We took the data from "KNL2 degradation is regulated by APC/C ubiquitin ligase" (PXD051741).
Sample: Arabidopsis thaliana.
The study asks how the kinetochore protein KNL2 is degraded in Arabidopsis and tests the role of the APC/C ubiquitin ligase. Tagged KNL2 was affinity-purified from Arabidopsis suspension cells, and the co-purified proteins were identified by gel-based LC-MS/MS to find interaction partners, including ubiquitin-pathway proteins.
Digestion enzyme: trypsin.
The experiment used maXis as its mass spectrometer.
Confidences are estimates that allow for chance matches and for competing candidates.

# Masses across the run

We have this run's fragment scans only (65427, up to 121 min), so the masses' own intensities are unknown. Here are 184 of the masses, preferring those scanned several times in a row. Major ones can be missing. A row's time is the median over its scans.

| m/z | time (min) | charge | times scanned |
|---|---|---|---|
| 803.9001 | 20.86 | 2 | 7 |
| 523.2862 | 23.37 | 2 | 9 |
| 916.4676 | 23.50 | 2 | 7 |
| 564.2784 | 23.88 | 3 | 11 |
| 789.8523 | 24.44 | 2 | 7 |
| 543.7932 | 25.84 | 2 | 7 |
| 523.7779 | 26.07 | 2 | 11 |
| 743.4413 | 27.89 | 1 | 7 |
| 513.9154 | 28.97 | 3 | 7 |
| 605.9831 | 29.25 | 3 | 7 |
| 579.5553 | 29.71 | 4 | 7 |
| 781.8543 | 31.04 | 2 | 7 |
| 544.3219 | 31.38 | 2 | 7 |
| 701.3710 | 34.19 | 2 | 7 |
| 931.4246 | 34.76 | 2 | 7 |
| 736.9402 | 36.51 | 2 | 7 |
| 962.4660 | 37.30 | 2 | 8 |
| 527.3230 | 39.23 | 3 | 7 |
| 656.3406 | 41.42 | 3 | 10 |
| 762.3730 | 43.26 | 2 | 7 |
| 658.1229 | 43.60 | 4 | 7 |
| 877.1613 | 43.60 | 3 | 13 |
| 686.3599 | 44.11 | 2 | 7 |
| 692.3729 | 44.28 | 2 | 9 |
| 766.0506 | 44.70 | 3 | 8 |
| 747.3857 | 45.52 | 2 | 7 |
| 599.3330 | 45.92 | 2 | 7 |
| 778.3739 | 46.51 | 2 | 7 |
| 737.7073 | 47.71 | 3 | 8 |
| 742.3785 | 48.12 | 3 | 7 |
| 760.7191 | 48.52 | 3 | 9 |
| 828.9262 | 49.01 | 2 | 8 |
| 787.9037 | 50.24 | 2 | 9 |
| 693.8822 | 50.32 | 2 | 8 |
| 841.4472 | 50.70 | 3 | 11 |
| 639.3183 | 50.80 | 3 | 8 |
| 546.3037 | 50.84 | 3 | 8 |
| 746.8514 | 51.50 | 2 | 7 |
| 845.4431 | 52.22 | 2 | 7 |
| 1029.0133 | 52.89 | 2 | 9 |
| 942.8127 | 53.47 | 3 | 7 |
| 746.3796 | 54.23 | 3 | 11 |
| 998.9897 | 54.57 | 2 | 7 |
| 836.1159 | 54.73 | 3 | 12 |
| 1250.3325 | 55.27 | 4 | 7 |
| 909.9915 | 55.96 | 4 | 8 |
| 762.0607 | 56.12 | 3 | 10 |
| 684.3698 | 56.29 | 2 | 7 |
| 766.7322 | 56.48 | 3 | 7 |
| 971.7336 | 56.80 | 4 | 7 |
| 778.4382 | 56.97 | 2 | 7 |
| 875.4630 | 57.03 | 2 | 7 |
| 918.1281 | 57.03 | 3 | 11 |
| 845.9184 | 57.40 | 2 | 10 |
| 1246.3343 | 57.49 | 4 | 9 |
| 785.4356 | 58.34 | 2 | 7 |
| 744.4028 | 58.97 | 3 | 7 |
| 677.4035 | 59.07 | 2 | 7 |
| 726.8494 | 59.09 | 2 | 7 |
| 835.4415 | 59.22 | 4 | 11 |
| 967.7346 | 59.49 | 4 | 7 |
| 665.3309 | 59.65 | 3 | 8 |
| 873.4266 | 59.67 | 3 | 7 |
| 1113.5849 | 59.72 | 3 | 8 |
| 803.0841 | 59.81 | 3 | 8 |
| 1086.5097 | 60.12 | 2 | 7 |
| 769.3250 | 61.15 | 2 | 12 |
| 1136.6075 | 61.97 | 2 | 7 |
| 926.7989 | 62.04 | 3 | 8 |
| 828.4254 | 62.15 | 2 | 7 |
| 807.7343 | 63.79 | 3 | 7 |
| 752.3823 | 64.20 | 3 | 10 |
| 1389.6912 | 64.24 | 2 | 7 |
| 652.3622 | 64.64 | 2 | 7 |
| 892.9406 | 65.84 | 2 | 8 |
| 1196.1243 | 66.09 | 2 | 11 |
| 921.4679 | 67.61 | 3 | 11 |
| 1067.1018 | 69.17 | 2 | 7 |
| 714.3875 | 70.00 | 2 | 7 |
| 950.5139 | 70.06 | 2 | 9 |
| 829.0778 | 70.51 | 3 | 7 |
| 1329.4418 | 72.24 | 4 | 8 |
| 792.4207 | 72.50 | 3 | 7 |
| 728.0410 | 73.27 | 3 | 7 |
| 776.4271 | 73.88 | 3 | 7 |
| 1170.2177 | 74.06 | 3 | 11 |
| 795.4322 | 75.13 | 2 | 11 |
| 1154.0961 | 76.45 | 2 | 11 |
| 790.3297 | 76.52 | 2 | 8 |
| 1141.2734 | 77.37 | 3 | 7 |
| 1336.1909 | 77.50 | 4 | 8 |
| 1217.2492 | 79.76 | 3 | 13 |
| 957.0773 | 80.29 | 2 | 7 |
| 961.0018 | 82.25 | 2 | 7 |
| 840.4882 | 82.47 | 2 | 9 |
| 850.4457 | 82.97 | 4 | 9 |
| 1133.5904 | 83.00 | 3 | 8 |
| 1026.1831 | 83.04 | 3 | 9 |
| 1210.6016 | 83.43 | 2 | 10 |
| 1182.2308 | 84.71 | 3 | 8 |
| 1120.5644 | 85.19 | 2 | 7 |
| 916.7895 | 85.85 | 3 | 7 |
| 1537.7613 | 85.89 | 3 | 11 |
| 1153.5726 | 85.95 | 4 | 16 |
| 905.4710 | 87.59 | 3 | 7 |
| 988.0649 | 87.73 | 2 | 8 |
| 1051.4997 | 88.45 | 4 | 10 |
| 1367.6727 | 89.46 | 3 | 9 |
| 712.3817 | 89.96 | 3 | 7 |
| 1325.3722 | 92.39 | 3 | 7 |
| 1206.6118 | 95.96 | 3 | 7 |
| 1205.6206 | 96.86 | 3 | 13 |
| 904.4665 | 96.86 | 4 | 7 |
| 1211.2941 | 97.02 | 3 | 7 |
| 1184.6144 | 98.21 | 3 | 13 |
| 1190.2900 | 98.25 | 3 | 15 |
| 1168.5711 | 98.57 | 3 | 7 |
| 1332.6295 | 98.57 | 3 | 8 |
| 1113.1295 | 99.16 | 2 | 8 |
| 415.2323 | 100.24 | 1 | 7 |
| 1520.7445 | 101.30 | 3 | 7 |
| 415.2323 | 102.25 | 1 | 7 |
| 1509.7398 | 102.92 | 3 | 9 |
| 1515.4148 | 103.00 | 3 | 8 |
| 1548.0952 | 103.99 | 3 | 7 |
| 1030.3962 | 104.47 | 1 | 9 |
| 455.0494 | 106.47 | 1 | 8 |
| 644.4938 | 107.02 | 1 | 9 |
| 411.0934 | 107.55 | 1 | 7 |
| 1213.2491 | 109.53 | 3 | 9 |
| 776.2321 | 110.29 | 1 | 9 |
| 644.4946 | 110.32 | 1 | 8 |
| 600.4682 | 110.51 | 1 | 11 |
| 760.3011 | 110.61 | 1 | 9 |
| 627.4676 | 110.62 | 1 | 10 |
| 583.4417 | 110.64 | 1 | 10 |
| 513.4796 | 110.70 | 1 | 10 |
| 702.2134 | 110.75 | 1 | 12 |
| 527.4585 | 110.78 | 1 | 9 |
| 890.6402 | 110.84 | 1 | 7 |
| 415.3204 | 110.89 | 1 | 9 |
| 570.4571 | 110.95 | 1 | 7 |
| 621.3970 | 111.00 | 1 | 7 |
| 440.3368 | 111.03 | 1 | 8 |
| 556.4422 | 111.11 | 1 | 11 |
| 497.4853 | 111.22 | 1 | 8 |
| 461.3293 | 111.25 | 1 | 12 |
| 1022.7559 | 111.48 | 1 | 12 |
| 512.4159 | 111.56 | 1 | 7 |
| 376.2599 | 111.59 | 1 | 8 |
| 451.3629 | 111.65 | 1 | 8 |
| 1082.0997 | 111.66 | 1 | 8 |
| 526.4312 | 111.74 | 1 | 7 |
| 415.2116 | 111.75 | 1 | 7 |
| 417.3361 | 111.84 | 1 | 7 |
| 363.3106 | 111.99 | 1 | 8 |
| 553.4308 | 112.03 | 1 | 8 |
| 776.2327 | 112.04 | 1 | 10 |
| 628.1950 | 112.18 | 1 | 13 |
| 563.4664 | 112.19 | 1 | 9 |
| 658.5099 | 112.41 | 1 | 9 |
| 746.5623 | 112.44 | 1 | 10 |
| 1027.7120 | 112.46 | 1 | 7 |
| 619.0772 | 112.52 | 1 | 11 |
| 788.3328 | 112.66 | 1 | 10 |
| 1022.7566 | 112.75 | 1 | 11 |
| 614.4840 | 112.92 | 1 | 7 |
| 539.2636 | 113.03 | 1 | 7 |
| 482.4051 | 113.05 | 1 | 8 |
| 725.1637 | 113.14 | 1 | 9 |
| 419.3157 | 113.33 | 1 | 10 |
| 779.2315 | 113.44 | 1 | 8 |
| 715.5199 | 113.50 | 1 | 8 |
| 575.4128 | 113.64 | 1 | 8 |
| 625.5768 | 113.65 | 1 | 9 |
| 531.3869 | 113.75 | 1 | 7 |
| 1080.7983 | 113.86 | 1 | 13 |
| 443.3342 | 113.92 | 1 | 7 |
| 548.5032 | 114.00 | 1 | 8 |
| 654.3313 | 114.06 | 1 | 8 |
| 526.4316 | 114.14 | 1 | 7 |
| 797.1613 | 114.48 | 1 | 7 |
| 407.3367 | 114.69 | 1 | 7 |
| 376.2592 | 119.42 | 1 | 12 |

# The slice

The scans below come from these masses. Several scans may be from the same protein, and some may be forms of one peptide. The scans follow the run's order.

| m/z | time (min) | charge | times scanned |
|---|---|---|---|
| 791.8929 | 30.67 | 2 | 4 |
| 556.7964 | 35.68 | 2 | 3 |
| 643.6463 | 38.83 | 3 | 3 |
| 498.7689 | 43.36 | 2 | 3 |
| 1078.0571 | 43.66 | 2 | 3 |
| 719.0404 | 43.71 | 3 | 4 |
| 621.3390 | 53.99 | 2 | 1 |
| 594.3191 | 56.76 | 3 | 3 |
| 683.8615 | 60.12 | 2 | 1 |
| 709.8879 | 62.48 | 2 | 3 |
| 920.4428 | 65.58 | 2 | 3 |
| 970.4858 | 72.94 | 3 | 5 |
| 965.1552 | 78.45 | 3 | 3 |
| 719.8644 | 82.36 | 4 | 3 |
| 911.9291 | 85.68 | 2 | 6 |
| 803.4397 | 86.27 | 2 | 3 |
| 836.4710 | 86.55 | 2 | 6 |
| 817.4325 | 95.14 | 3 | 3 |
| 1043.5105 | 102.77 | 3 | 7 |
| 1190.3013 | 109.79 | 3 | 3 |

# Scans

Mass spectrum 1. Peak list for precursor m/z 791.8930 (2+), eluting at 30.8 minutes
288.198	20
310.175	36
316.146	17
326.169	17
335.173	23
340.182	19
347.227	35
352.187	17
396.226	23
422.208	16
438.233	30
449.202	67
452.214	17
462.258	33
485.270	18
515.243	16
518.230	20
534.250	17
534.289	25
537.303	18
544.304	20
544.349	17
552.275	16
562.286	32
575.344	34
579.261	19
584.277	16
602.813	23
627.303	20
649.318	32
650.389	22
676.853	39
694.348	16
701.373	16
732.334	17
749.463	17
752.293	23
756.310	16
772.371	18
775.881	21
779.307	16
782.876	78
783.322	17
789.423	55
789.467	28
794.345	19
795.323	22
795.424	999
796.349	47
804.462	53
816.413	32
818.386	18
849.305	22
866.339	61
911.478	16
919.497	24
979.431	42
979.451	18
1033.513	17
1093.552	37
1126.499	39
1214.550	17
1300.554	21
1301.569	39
Match: ETMKDNDVLVQYK 0.90
From: Protein EXPORTIN 1A (XPO1, Q9SMV6) (or a close relative)
Fragment annotation: y2 = 310.175; y3 = 438.233; y4 = 537.303; y10-NH3++ = 602.813; y5 = 650.389; y11++ = 676.853; y6 = 749.463; precursor-H2O++ = 782.876; y9 = 1093.552

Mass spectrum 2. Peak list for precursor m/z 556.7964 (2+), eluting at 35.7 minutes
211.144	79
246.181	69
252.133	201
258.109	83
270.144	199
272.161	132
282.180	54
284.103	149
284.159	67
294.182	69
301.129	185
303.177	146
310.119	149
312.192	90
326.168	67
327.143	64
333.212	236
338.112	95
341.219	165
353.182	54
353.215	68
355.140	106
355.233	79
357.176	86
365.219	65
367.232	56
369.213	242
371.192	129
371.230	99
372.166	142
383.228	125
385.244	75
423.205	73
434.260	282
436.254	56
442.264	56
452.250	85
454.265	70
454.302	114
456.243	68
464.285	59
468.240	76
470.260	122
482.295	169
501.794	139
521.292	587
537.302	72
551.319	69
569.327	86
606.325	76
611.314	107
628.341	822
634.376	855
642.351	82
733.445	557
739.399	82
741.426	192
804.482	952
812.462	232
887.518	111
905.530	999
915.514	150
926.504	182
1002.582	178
Match: WNALPVEQR 0.99
From: Protein EXPORTIN 1A (XPO1, Q9SMV6) (or a close relative)
Fragment annotation: b2-NH3 = 284.103; b2 = 301.129; y2 = 303.177; b3-NH3 = 355.140; b3 = 372.166; y5-NH3 = 611.314; y5 = 628.341; y6 = 741.426; y7 = 812.462; y8 = 926.504

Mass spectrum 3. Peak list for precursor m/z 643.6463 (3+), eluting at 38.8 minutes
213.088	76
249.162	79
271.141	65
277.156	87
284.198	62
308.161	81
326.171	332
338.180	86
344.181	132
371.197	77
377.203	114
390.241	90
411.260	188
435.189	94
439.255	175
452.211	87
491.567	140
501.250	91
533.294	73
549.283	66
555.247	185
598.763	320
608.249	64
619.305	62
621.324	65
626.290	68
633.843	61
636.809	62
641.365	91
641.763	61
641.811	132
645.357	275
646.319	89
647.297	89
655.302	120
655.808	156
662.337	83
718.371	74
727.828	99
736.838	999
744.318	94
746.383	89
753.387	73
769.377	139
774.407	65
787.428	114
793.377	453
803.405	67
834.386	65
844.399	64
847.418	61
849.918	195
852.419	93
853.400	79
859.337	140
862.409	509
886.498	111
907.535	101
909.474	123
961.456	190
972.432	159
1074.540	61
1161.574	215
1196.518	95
Match: ETLIYLSHLDHDDTEK 0.99
From: Protein EXPORTIN 1A (XPO1, Q9SMV6)
Fragment annotation: b2-H2O = 213.088; internal IY-CO = 249.162; internal IY = 277.156; b3-H2O = 326.171; internal LSH = 338.180; b3 = 344.181; y3 = 377.203; internal LIY = 390.241; b4-H2O = 439.255; y9++ = 555.247; y10++ = 598.763; y11++ = 655.302; y11++ isotope = 655.808; y12-H2O++ = 727.828; y12++ = 736.838; y6 = 744.318; y13++ = 793.377; y14++ = 849.918; y7 = 859.337; y8 = 972.432; y10 = 1196.518

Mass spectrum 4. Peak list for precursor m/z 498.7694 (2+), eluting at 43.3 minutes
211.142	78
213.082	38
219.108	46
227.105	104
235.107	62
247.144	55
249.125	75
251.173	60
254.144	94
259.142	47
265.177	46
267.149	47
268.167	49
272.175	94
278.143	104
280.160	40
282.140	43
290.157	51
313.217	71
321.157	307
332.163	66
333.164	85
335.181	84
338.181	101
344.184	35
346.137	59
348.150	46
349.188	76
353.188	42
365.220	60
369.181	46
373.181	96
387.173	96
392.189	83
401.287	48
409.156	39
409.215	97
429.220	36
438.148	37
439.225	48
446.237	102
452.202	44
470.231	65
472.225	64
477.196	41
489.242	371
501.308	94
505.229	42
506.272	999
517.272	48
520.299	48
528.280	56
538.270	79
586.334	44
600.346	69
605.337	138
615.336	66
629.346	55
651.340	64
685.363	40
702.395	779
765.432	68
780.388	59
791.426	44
Match: FFPVPAYR 0.99
From: Protein EXPORTIN 1A (XPO1, Q9SMV6) (or a close relative)
Fragment annotation: internal AY = 235.107; a2 = 267.149; y2-NH3 = 321.157; y2 = 338.181; b3 = 392.189; y3 = 409.215; y4-NH3 = 489.242; y4 = 506.272; internal PVPAY = 528.280; y5 = 605.337; y6-NH3 = 685.363; y6 = 702.395

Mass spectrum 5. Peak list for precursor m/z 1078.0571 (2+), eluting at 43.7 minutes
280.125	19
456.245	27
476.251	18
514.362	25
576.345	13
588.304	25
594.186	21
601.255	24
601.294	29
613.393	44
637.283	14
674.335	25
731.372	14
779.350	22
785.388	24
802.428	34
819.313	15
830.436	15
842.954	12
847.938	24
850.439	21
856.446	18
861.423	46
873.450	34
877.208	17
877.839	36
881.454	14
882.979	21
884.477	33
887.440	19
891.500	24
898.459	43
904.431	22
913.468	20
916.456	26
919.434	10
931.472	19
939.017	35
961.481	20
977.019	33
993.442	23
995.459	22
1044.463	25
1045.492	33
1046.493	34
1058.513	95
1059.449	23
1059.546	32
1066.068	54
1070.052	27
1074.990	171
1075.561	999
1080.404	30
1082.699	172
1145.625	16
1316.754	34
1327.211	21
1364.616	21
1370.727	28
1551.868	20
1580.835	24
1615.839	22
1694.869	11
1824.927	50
Match: MAKPEEVLIVEDENGNIVR 0.90
From: Protein EXPORTIN 1A (XPO1, Q9SMV6)
Fragment annotation: b7 = 785.388; b8-NH3 = 881.454; y8 = 916.456; y17++ = 977.019; y9 = 1045.492; y9 isotope = 1046.493; y12 = 1370.727; y14-H2O = 1580.835; y16 = 1824.927

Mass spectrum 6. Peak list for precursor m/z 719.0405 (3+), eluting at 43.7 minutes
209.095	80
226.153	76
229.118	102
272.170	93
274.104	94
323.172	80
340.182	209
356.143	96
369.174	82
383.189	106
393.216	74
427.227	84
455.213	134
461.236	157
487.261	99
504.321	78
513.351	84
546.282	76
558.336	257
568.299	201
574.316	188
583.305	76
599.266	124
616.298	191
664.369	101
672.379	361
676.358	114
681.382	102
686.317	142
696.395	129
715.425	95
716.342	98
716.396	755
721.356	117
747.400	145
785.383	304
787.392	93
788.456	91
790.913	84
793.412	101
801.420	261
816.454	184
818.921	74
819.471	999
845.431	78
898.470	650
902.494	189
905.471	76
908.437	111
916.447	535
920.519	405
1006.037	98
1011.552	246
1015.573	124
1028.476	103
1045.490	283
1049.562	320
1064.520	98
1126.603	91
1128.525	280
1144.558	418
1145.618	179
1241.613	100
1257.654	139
Same neutral mass as scan 5, in a different charge state and at about the same time. The peaks in common include that scan's b7, y8 and y9.
Match: MAKPEEVLIVEDENGNIVR 0.99
From: Protein EXPORTIN 1A (XPO1, Q9SMV6)
Fragment annotation: internal PEE = 356.143; internal PEEV = 455.213; y5 = 558.336; internal PEEVL = 568.299; y6 = 672.379; internal PEEVLI = 681.382; b6 = 686.317; b7 = 785.383; y14-H2O++ = 790.913; y7 = 801.420; b8 = 898.470; y8 = 916.447; b9 = 1011.552; y9 = 1045.490; y10 = 1144.558

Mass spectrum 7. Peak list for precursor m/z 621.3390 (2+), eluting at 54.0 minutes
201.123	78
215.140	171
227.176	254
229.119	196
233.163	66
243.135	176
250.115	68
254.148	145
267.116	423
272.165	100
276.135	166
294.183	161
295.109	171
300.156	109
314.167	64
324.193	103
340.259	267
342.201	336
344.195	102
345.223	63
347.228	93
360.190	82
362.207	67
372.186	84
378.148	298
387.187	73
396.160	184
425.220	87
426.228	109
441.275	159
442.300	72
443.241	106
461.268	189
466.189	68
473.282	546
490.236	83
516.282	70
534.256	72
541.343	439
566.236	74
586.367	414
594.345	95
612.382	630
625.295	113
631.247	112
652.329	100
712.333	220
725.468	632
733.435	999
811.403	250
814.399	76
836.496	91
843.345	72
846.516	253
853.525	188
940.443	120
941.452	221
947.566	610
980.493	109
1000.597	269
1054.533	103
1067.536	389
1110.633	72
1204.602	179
Match: MYTIFIGQLR 0.99
From: Protein EXPORTIN 1A (XPO1, Q9SMV6)
Fragment annotation: a2 = 267.116; b2 = 295.109; internal TIF-H2O = 344.195; internal TIF = 362.207; b3-H2O = 378.148; b3 = 396.160; y4 = 473.282; y5 = 586.367; y6 = 733.435; y7 = 846.516; y8 = 947.566; y9 = 1110.633
Another precursor seems to contribute: EIFQLAPVGIR, charge 2, m/z 621.86; its peaks: b2 = 243.135; y3 = 345.223; y5 = 541.343; y6 = 612.382; y7 = 725.468; y8 = 853.525; y9 = 1000.597

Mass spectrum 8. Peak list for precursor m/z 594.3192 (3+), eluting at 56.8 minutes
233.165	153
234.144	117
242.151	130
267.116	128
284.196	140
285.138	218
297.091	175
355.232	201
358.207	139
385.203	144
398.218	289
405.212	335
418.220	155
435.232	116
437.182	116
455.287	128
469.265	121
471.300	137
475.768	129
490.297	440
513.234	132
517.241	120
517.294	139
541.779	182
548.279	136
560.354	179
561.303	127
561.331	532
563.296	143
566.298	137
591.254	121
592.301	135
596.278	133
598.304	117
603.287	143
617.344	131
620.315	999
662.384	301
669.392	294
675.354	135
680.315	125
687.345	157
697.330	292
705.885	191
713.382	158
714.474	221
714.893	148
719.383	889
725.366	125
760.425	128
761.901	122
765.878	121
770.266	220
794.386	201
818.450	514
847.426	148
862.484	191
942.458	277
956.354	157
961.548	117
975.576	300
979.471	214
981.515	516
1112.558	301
Match: AVIASNIMYVVGQYPR 0.99
From: Protein EXPORTIN 1A (XPO1, Q9SMV6)
Fragment annotation: b3 = 284.196; b4 = 355.232; y3 = 435.232; y4 = 563.296; y5-NH3 = 603.287; y5 = 620.315; b7 = 669.392; y6 = 719.383; y7 = 818.450; y8 = 981.515; y9 = 1112.558
Another precursor seems to contribute: LQYLLGIDDSTATTLR, charge 3, m/z 593.99; its peaks: b2 = 242.151; b3 = 405.212; y4 = 490.297; y5 = 561.331; y6 = 662.384; y9 = 979.471

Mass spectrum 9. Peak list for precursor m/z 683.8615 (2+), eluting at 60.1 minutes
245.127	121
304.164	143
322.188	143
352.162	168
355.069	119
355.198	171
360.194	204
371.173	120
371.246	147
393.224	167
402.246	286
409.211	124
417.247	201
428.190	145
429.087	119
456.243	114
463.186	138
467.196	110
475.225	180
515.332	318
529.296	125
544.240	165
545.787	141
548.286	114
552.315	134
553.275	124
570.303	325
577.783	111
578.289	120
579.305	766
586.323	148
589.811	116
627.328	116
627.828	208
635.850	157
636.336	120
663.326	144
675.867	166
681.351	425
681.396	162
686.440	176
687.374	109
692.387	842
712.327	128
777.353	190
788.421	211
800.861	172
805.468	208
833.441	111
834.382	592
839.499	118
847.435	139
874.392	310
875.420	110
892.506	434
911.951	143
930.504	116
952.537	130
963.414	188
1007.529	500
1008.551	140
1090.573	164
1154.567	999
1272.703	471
Match: LVM(+15.99)DSIIWAFR 0.99
From: Protein EXPORTIN 1A (XPO1, Q9SMV6)
Fragment annotation: y2 = 322.188; b3 = 360.194; y3 = 393.224; internal M(+15.99)DSI = 463.186; b4 = 475.225; b5-H2O = 544.240; y9-CH4SO++ = 545.787; y9++ = 577.783; y9++ isotope = 578.289; y4 = 579.305; y10++ = 627.328; y5 = 692.387; b7 = 788.421; y6 = 805.468; y7 = 892.506; y8 = 1007.529; y9-CH4SO = 1090.573; y9 = 1154.567

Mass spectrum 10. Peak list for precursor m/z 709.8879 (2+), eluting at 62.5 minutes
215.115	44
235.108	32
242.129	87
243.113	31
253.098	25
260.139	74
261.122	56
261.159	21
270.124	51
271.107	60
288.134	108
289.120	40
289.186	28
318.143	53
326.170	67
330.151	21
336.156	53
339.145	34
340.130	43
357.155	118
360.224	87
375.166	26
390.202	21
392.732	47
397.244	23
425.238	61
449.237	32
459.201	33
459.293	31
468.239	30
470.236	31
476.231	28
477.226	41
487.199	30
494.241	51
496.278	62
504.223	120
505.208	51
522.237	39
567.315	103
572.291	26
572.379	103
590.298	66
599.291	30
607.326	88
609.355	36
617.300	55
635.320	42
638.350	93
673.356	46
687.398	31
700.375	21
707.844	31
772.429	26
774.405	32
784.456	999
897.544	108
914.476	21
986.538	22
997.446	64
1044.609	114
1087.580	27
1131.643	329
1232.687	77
Match: WTSFIPDLVAAAK 0.99
From: Protein EXPORTIN 1A (XPO1, Q9SMV6)
Fragment annotation: internal SF = 235.108; a2 = 260.139; internal FI = 261.159; b2-H2O = 270.124; b2 = 288.134; y3 = 289.186; internal TSF-H2O = 318.143; internal IPD = 326.170; internal TSF = 336.156; b3-H2O = 357.155; y4 = 360.224; b3 = 375.166; y8++ = 392.732; internal PDLV = 425.238; internal TSFI = 449.237; y5 = 459.293; a4 = 494.241; internal PDLVA = 496.278; b4-H2O = 504.223; b4 = 522.237; internal PDLVAA = 567.315; y6 = 572.379; a5 = 607.326; b5 = 635.320; y7 = 687.398; y8 = 784.456; y9 = 897.544; y10 = 1044.609; y11 = 1131.643; y12 = 1232.687

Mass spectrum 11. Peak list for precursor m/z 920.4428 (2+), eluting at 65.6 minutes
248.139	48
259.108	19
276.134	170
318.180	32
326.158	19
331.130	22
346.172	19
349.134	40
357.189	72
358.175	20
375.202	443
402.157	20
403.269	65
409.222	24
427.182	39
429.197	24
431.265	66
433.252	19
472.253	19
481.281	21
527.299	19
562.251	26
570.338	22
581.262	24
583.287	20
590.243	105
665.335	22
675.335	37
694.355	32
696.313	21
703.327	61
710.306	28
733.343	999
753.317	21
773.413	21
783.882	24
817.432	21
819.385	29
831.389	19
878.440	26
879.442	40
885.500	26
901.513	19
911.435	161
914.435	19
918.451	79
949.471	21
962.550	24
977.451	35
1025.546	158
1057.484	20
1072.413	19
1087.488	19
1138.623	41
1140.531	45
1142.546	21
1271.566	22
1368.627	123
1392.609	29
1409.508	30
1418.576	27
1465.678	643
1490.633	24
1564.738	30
Match: QFVPPMMESVLGDYAR 0.99
From: Protein EXPORTIN 1A (XPO1, Q9SMV6)
Fragment annotation: a2 = 248.139; b2-NH3 = 259.108; b2 = 276.134; b3-H2O = 357.189; b3-NH3 = 358.175; b3 = 375.202; y3 = 409.222; b4 = 472.253; y10-NH3++ = 562.251; y5 = 581.262; y6 = 694.355; y13++ = 733.343; b7 = 831.389; precursor-H2O++ = 911.435; y10 = 1140.531; y11 = 1271.566; y12 = 1368.627; y13 = 1465.678; y14 = 1564.738
Another precursor seems to contribute: IFGLPDDDNTEDSAQDS, charge 2, m/z 919.88; its peaks: b3 = 318.180; y3 = 349.134; b4 = 431.265; b14 = 1490.633

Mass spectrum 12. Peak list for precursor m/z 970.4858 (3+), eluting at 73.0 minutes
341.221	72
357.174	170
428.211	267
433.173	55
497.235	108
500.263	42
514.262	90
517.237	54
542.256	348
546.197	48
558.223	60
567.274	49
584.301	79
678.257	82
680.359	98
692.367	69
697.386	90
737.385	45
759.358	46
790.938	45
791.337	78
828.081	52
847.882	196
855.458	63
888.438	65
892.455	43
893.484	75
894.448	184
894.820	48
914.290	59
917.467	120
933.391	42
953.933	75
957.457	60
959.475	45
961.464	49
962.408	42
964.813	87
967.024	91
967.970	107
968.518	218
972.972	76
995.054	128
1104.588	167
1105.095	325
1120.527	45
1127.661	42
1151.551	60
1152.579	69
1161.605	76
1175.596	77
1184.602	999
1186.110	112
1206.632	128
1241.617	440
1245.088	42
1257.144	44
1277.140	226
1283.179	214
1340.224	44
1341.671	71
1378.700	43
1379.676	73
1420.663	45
Match: DLQANPDM(+15.99)WLQVVHILQNTNSLDTK 0.90
From: Protein EXPORTIN 1A (XPO1, Q9SMV6)
Fragment annotation: b3 = 357.174; b4 = 428.211; a5 = 514.262; b5 = 542.256; internal PDM(+15.99)W = 546.197; y12++ = 692.367; y15++ = 855.458; y8 = 892.455; y23+++ = 894.448; precursor-NH3+++ = 964.813; y20-H2O++ = 1175.596; y20++ = 1184.602; y21++ = 1241.617; y22++ = 1277.140
Another precursor seems to contribute: NILGDALGYGPQLSEHIILDAGLVPTTK, charge 3, m/z 969.19; its peaks: b3 = 341.221; b6 = 584.301; b7 = 697.386; b9 = 917.467; y11 = 1127.661

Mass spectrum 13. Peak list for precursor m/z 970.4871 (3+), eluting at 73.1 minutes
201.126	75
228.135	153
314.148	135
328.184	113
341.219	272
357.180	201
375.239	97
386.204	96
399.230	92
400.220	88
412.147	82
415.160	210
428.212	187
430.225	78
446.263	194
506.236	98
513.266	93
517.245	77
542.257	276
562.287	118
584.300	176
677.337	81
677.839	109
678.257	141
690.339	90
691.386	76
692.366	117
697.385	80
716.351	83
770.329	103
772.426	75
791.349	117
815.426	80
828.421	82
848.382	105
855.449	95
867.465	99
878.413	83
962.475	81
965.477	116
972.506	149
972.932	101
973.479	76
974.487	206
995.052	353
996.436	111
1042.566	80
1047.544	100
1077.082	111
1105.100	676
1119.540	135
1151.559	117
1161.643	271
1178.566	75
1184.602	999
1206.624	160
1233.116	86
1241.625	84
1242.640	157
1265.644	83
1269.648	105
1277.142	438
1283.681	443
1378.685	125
The same precursor as scan 12 and at about the same time. The peaks in common include that scan's b3, b4, b5, y12++, y20++, y21++ and y22++.
Match: DLQANPDM(+15.99)WLQVVHILQNTNSLDTK 0.90
From: Protein EXPORTIN 1A (XPO1, Q9SMV6)
Fragment annotation: a2 = 201.126; internal QAN = 314.148; b3 = 357.180; a4 = 400.220; b4 = 428.212; b5 = 542.257; y12++ = 692.366; y20++ = 1184.602; y21-NH3++ = 1233.116; y21++ = 1241.625; y22++ = 1277.142
Another precursor seems to contribute: NILGDALGYGPQLSEHIILDAGLVPTTK, charge 3, m/z 969.19; its peaks: b2 = 228.135; b3 = 341.219; y4 = 446.263; b5 = 513.266; b6 = 584.300; b7 = 697.385

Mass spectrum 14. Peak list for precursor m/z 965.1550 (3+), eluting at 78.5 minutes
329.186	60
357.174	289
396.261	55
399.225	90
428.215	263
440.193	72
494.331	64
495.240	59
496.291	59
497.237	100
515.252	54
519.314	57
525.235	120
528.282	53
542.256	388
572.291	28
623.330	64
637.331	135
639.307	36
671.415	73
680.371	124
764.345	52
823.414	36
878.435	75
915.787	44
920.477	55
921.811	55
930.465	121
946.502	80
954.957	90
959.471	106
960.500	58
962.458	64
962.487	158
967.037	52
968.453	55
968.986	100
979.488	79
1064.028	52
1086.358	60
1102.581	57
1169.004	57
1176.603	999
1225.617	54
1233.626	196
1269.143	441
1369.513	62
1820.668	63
Against scan 12, the neutral mass is about 15.99 Da lighter. Recurring here: that scan's b3, b4 and b5. Moved by the same mass, divided by the ion's charge: that scan's y20++ to 1176.603, y21++ to 1233.626, y22++ to 1269.143.
Match: DLQANPDMWLQVVHILQNTNSLDTK 0.60; or anything else 0.40
From: Protein EXPORTIN 1A (XPO1, Q9SMV6), if the peptide is right
Fragment annotation: b3 = 357.174; b4 = 428.215; b5-NH3 = 525.235; b5 = 542.256; b6 = 639.307; precursor-NH3+++ = 959.471; y20++ = 1176.603; y21++ = 1233.626; y22++ = 1269.143

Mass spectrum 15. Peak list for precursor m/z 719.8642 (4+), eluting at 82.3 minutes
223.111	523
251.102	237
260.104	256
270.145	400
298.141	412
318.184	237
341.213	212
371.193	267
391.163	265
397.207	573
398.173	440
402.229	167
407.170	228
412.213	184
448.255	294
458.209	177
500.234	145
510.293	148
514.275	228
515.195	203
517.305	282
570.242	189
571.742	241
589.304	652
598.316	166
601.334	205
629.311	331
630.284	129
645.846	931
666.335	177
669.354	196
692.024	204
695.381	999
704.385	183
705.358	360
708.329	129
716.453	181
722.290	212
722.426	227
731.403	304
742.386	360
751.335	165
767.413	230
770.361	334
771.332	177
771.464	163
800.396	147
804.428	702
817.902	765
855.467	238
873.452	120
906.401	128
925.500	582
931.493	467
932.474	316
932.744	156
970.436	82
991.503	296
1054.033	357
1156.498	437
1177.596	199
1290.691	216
Match: SYFMQIEQEIFAVLTDTFHKPGFK 0.90
From: Protein EXPORTIN 1A (XPO1, Q9SMV6)
Fragment annotation: a2 = 223.111; b2 = 251.102; internal FAV = 318.184; internal QIE = 371.193; b3 = 398.173; y4 = 448.255; internal IEQE = 500.234; internal TFHK = 514.275; internal YFMQ = 570.242; y10++ = 589.304; y11++ = 645.846; y12++ = 695.381; b6 = 770.361; y14++ = 804.428; y16++ = 925.500; y18++ = 1054.033; b9 = 1156.498; y10 = 1177.596; y11 = 1290.691

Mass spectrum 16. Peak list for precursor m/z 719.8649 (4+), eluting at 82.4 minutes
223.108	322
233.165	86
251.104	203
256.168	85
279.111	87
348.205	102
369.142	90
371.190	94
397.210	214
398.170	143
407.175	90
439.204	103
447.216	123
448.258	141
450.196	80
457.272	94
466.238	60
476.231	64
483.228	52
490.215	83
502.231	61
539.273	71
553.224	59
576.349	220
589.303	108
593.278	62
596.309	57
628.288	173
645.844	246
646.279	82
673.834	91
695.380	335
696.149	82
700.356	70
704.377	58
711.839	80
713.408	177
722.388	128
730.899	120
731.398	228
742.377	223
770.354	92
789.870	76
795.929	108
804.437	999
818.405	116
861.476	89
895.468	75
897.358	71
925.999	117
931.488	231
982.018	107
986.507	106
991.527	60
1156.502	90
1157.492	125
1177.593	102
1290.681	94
Same precursor as scan 15 and at about the same time. Shared peaks include that scan's b9, y4, y10, y10++, y11, y11++, y12++ and y14++.
Match: SYFMQIEQEIFAVLTDTFHKPGFK 0.99
From: Protein EXPORTIN 1A (XPO1, Q9SMV6)
Fragment annotation: a2 = 223.108; b2 = 251.104; internal QIE = 371.190; b3 = 398.170; internal FMQ = 407.175; y4 = 448.258; internal MQIE = 502.231; y5 = 576.349; y10++ = 589.303; y11++ = 645.844; y12++ = 695.380; y6 = 713.408; y13-NH3++ = 722.388; y13++ = 730.899; b6 = 770.354; y14-NH3++ = 795.929; y14++ = 804.437; b9 = 1156.502; y10 = 1177.593; y11 = 1290.681

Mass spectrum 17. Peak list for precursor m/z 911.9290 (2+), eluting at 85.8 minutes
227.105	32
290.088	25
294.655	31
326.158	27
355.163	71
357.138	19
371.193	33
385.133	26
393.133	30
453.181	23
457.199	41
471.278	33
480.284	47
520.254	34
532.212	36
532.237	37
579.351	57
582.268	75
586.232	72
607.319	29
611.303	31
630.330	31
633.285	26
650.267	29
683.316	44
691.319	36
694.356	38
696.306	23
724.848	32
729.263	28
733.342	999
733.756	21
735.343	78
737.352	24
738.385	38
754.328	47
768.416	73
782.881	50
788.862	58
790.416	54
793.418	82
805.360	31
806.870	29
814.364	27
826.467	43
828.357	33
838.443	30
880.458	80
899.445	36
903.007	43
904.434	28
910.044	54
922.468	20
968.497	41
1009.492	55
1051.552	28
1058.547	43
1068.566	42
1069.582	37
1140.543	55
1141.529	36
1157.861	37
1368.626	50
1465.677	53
Against scan 11, the neutral mass is about 17.03 Da lighter. Recurring here: that scan's y6, y10, y12, y13 and y13++. Shifted by that mass: that scan's b7 to 814.364.
Match: (-17.03)-QFVPPMMESVLGDYAR 0.99
From: Protein EXPORTIN 1A (XPO1, Q9SMV6)
Fragment annotation: internal PPMME = 586.232; b6 = 683.316; y6 = 694.356; y13++ = 733.342; y14++ = 782.881; y7 = 793.418; b7 = 814.364; y8 = 880.458; y9 = 1009.492; y10 = 1140.543; y12 = 1368.626; y13 = 1465.677

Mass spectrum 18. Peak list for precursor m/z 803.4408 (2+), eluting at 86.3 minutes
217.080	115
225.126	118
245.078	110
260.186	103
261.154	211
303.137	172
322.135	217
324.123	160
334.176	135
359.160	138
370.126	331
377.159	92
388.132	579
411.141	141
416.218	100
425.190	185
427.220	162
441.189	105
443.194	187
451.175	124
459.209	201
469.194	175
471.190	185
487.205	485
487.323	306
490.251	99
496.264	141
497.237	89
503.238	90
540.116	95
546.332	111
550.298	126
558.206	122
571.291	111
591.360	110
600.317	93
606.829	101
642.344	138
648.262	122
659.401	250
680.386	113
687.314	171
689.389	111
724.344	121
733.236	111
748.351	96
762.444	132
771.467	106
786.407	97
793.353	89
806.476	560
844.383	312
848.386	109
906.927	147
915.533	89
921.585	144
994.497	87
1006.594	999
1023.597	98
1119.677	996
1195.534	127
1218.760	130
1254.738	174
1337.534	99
Match: (+42.01)-ESEVLSLFATIINK 0.90
From: Protein EXPORTIN 1A (XPO1, Q9SMV6) (or a close relative)
Fragment annotation: internal SE = 217.080; y2 = 261.154; b3-H2O = 370.126; b3 = 388.132; a4 = 459.209; b4-H2O = 469.194; b4 = 487.205; y4 = 487.323; y6 = 659.401; b6 = 687.314; y7 = 806.476; y9 = 1006.594; y10 = 1119.677; y11 = 1218.760

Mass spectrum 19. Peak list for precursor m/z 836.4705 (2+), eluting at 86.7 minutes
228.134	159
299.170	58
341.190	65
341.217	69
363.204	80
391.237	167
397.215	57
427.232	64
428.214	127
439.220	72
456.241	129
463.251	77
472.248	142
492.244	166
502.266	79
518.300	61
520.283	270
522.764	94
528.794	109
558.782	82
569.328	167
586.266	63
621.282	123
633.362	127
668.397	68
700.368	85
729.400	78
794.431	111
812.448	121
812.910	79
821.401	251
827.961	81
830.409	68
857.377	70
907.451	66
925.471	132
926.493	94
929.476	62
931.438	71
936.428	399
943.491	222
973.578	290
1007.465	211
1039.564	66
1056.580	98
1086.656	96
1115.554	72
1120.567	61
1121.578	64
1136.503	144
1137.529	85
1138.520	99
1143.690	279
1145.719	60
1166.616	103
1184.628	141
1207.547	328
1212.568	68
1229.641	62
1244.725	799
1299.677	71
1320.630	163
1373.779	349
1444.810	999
Match: NIAETGLNLLLEMLK 0.99
From: Protein EXPORTIN 1A (XPO1, Q9SMV6) (or a close relative)
Fragment annotation: b2 = 228.134; b3 = 299.170; y3 = 391.237; b4 = 428.214; y4-H2O = 502.266; y4 = 520.283; y5 = 633.362; precursor-NH3++ = 827.961; b9 = 926.493; y8 = 973.578; b10 = 1039.564; y9 = 1086.656; y10 = 1143.690; y11 = 1244.725; y12 = 1373.779; y13 = 1444.810
Another precursor seems to contribute: QLVDIVGSMLQIAEADSLEESTR, charge 3, m/z 835.42; its peaks: b3 = 341.217; y4 = 492.244; b5 = 569.328; y5 = 621.282; b6 = 668.397; b8 = 812.448; y7 = 821.401; y8 = 936.428; b9 = 943.491; y9 = 1007.465; b10 = 1056.580; y10 = 1136.503; b11 = 1184.628; y11 = 1207.547; y12 = 1320.630

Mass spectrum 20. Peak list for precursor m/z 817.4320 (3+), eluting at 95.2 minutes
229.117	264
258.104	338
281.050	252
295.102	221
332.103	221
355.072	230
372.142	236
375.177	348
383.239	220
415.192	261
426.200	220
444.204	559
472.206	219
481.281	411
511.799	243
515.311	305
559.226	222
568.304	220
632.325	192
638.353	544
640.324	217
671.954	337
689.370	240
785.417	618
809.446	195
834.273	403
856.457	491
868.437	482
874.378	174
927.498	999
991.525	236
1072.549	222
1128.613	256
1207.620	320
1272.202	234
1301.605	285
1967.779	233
Match: DLSQPIDVGVLDATVAAFFVTGSK 0.90
From: Protein EXPORTIN 1A (XPO1, Q9SMV6)
Fragment annotation: b2 = 229.117; b4-H2O = 426.200; b4 = 444.204; y6 = 638.353; y7 = 785.417; y8 = 856.457; b8 = 868.437; y9 = 927.498

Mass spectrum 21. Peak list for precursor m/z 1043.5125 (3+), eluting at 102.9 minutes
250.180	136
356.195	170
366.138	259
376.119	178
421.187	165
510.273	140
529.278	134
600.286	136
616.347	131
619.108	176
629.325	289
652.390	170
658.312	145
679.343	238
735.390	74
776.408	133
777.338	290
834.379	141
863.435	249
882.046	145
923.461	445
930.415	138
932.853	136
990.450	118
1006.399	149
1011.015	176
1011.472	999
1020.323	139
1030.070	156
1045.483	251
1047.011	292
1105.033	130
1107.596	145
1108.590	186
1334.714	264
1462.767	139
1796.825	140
Match: IPEAYSSGSGEEQAFIQNLALFFTSFFK 0.60; or anything else 0.40
From: Protein EXPORTIN 1A (XPO1, Q9SMV6), if the peptide is right
Fragment annotation: y4-H2O = 510.273; y5 = 629.325; y6 = 776.408; y7 = 923.461; y9 = 1107.596; y9 isotope = 1108.590; y11 = 1334.714; y12 = 1462.767

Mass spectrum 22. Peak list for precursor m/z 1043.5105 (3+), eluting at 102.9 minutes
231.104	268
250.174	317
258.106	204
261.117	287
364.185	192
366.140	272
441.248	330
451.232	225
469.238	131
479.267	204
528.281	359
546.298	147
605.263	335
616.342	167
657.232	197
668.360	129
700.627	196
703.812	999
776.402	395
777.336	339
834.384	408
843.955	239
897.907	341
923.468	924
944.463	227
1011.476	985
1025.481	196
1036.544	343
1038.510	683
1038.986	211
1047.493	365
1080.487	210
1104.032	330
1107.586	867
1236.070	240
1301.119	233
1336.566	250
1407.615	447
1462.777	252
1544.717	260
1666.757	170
Match: IPEAYSSGSGEEQAFIQNLALFFTSFFK 0.90
From: Protein EXPORTIN 1A (XPO1, Q9SMV6)
Fragment annotation: y3 = 441.248; internal ALFF = 479.267; y4 = 528.281; y6 = 776.402; y7 = 923.468; y8 = 1036.544; y9 = 1107.586; y12 = 1462.777; b16 = 1666.757

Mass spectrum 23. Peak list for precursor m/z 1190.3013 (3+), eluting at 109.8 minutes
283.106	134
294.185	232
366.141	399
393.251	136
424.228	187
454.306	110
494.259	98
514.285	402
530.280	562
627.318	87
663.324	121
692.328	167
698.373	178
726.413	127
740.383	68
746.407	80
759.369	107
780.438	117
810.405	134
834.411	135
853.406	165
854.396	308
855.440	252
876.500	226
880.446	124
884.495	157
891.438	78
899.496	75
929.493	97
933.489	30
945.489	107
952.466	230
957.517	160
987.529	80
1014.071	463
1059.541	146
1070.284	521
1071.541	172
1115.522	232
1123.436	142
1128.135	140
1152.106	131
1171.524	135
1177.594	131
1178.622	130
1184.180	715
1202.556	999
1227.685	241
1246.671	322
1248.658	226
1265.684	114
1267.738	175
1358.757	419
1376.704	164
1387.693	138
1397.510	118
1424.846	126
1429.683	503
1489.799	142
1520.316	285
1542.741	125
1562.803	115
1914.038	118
Match: VLESTPEVVSLLLAGLEYLINISYVDDTEVFK 0.90
From: Protein EXPORTIN 1A (XPO1, Q9SMV6)
Fragment annotation: y2 = 294.185; y3 = 393.251; internal LINI = 454.306; b5 = 530.280; y7 = 853.406; b8 = 855.440; y8 = 952.466; y18++ = 1059.541; y9 = 1115.522; y10 = 1202.556; b12 = 1267.738; y12 = 1429.683; y27++ = 1520.316; y13 = 1542.741; b18 = 1914.038

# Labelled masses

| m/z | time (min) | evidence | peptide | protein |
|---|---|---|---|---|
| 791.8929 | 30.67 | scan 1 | ETMKDNDVLVQYK | XPO1 (or a close relative) |
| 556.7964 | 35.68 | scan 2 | WNALPVEQR | XPO1 (or a close relative) |
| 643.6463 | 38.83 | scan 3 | ETLIYLSHLDHDDTEK | XPO1 |
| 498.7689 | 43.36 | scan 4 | FFPVPAYR | XPO1 (or a close relative) |
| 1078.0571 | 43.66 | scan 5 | MAKPEEVLIVEDENGNIVR | XPO1 |
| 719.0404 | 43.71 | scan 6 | MAKPEEVLIVEDENGNIVR | XPO1 |
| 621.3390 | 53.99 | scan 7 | MYTIFIGQLR | XPO1 |
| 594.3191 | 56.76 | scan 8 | AVIASNIMYVVGQYPR | XPO1 |
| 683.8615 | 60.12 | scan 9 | LVM(+15.99)DSIIWAFR | XPO1 |
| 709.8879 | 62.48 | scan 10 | WTSFIPDLVAAAK | XPO1 |
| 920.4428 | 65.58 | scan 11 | QFVPPMMESVLGDYAR | XPO1 |
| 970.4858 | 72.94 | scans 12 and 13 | DLQANPDM(+15.99)WLQVVHILQNTNSLDTK | XPO1 |
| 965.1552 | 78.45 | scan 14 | DLQANPDMWLQVVHILQNTNSLDTK (uncertain) | XPO1, if the peptide is right |
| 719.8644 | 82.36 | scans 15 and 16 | SYFMQIEQEIFAVLTDTFHKPGFK | XPO1 |
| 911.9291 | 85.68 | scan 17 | (-17.03)-QFVPPMMESVLGDYAR | XPO1 |
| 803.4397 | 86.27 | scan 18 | (+42.01)-ESEVLSLFATIINK | XPO1 (or a close relative) |
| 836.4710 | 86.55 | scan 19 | NIAETGLNLLLEMLK | XPO1 (or a close relative) |
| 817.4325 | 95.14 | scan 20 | DLSQPIDVGVLDATVAAFFVTGSK | XPO1 |
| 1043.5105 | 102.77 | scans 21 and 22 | IPEAYSSGSGEEQAFIQNLALFFTSFFK | XPO1 |
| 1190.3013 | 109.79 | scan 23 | VLESTPEVVSLLLAGLEYLINISYVDDTEVFK | XPO1 |

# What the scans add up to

- Scans 1, 2, 3, 4, 5, 6, 7, 8, 9, 10, 11, 12, 13, 15, 16, 17, 18, 19, 20, 22 and 23: 17 peptides of Protein EXPORTIN 1A (XPO1, Q9SMV6). These scans cover residues 8-31, 43-67, 82-90, 137-149, 244-251, 277-286, 295-322, 327-358, 427-458, 462-477, 541-556, 778-793, 800-813, 876-886, 891-905 and 919-942 of its 1075 residues. 5 of the peptides could also come from a close relative. Scans 14 and 21 may belong here too.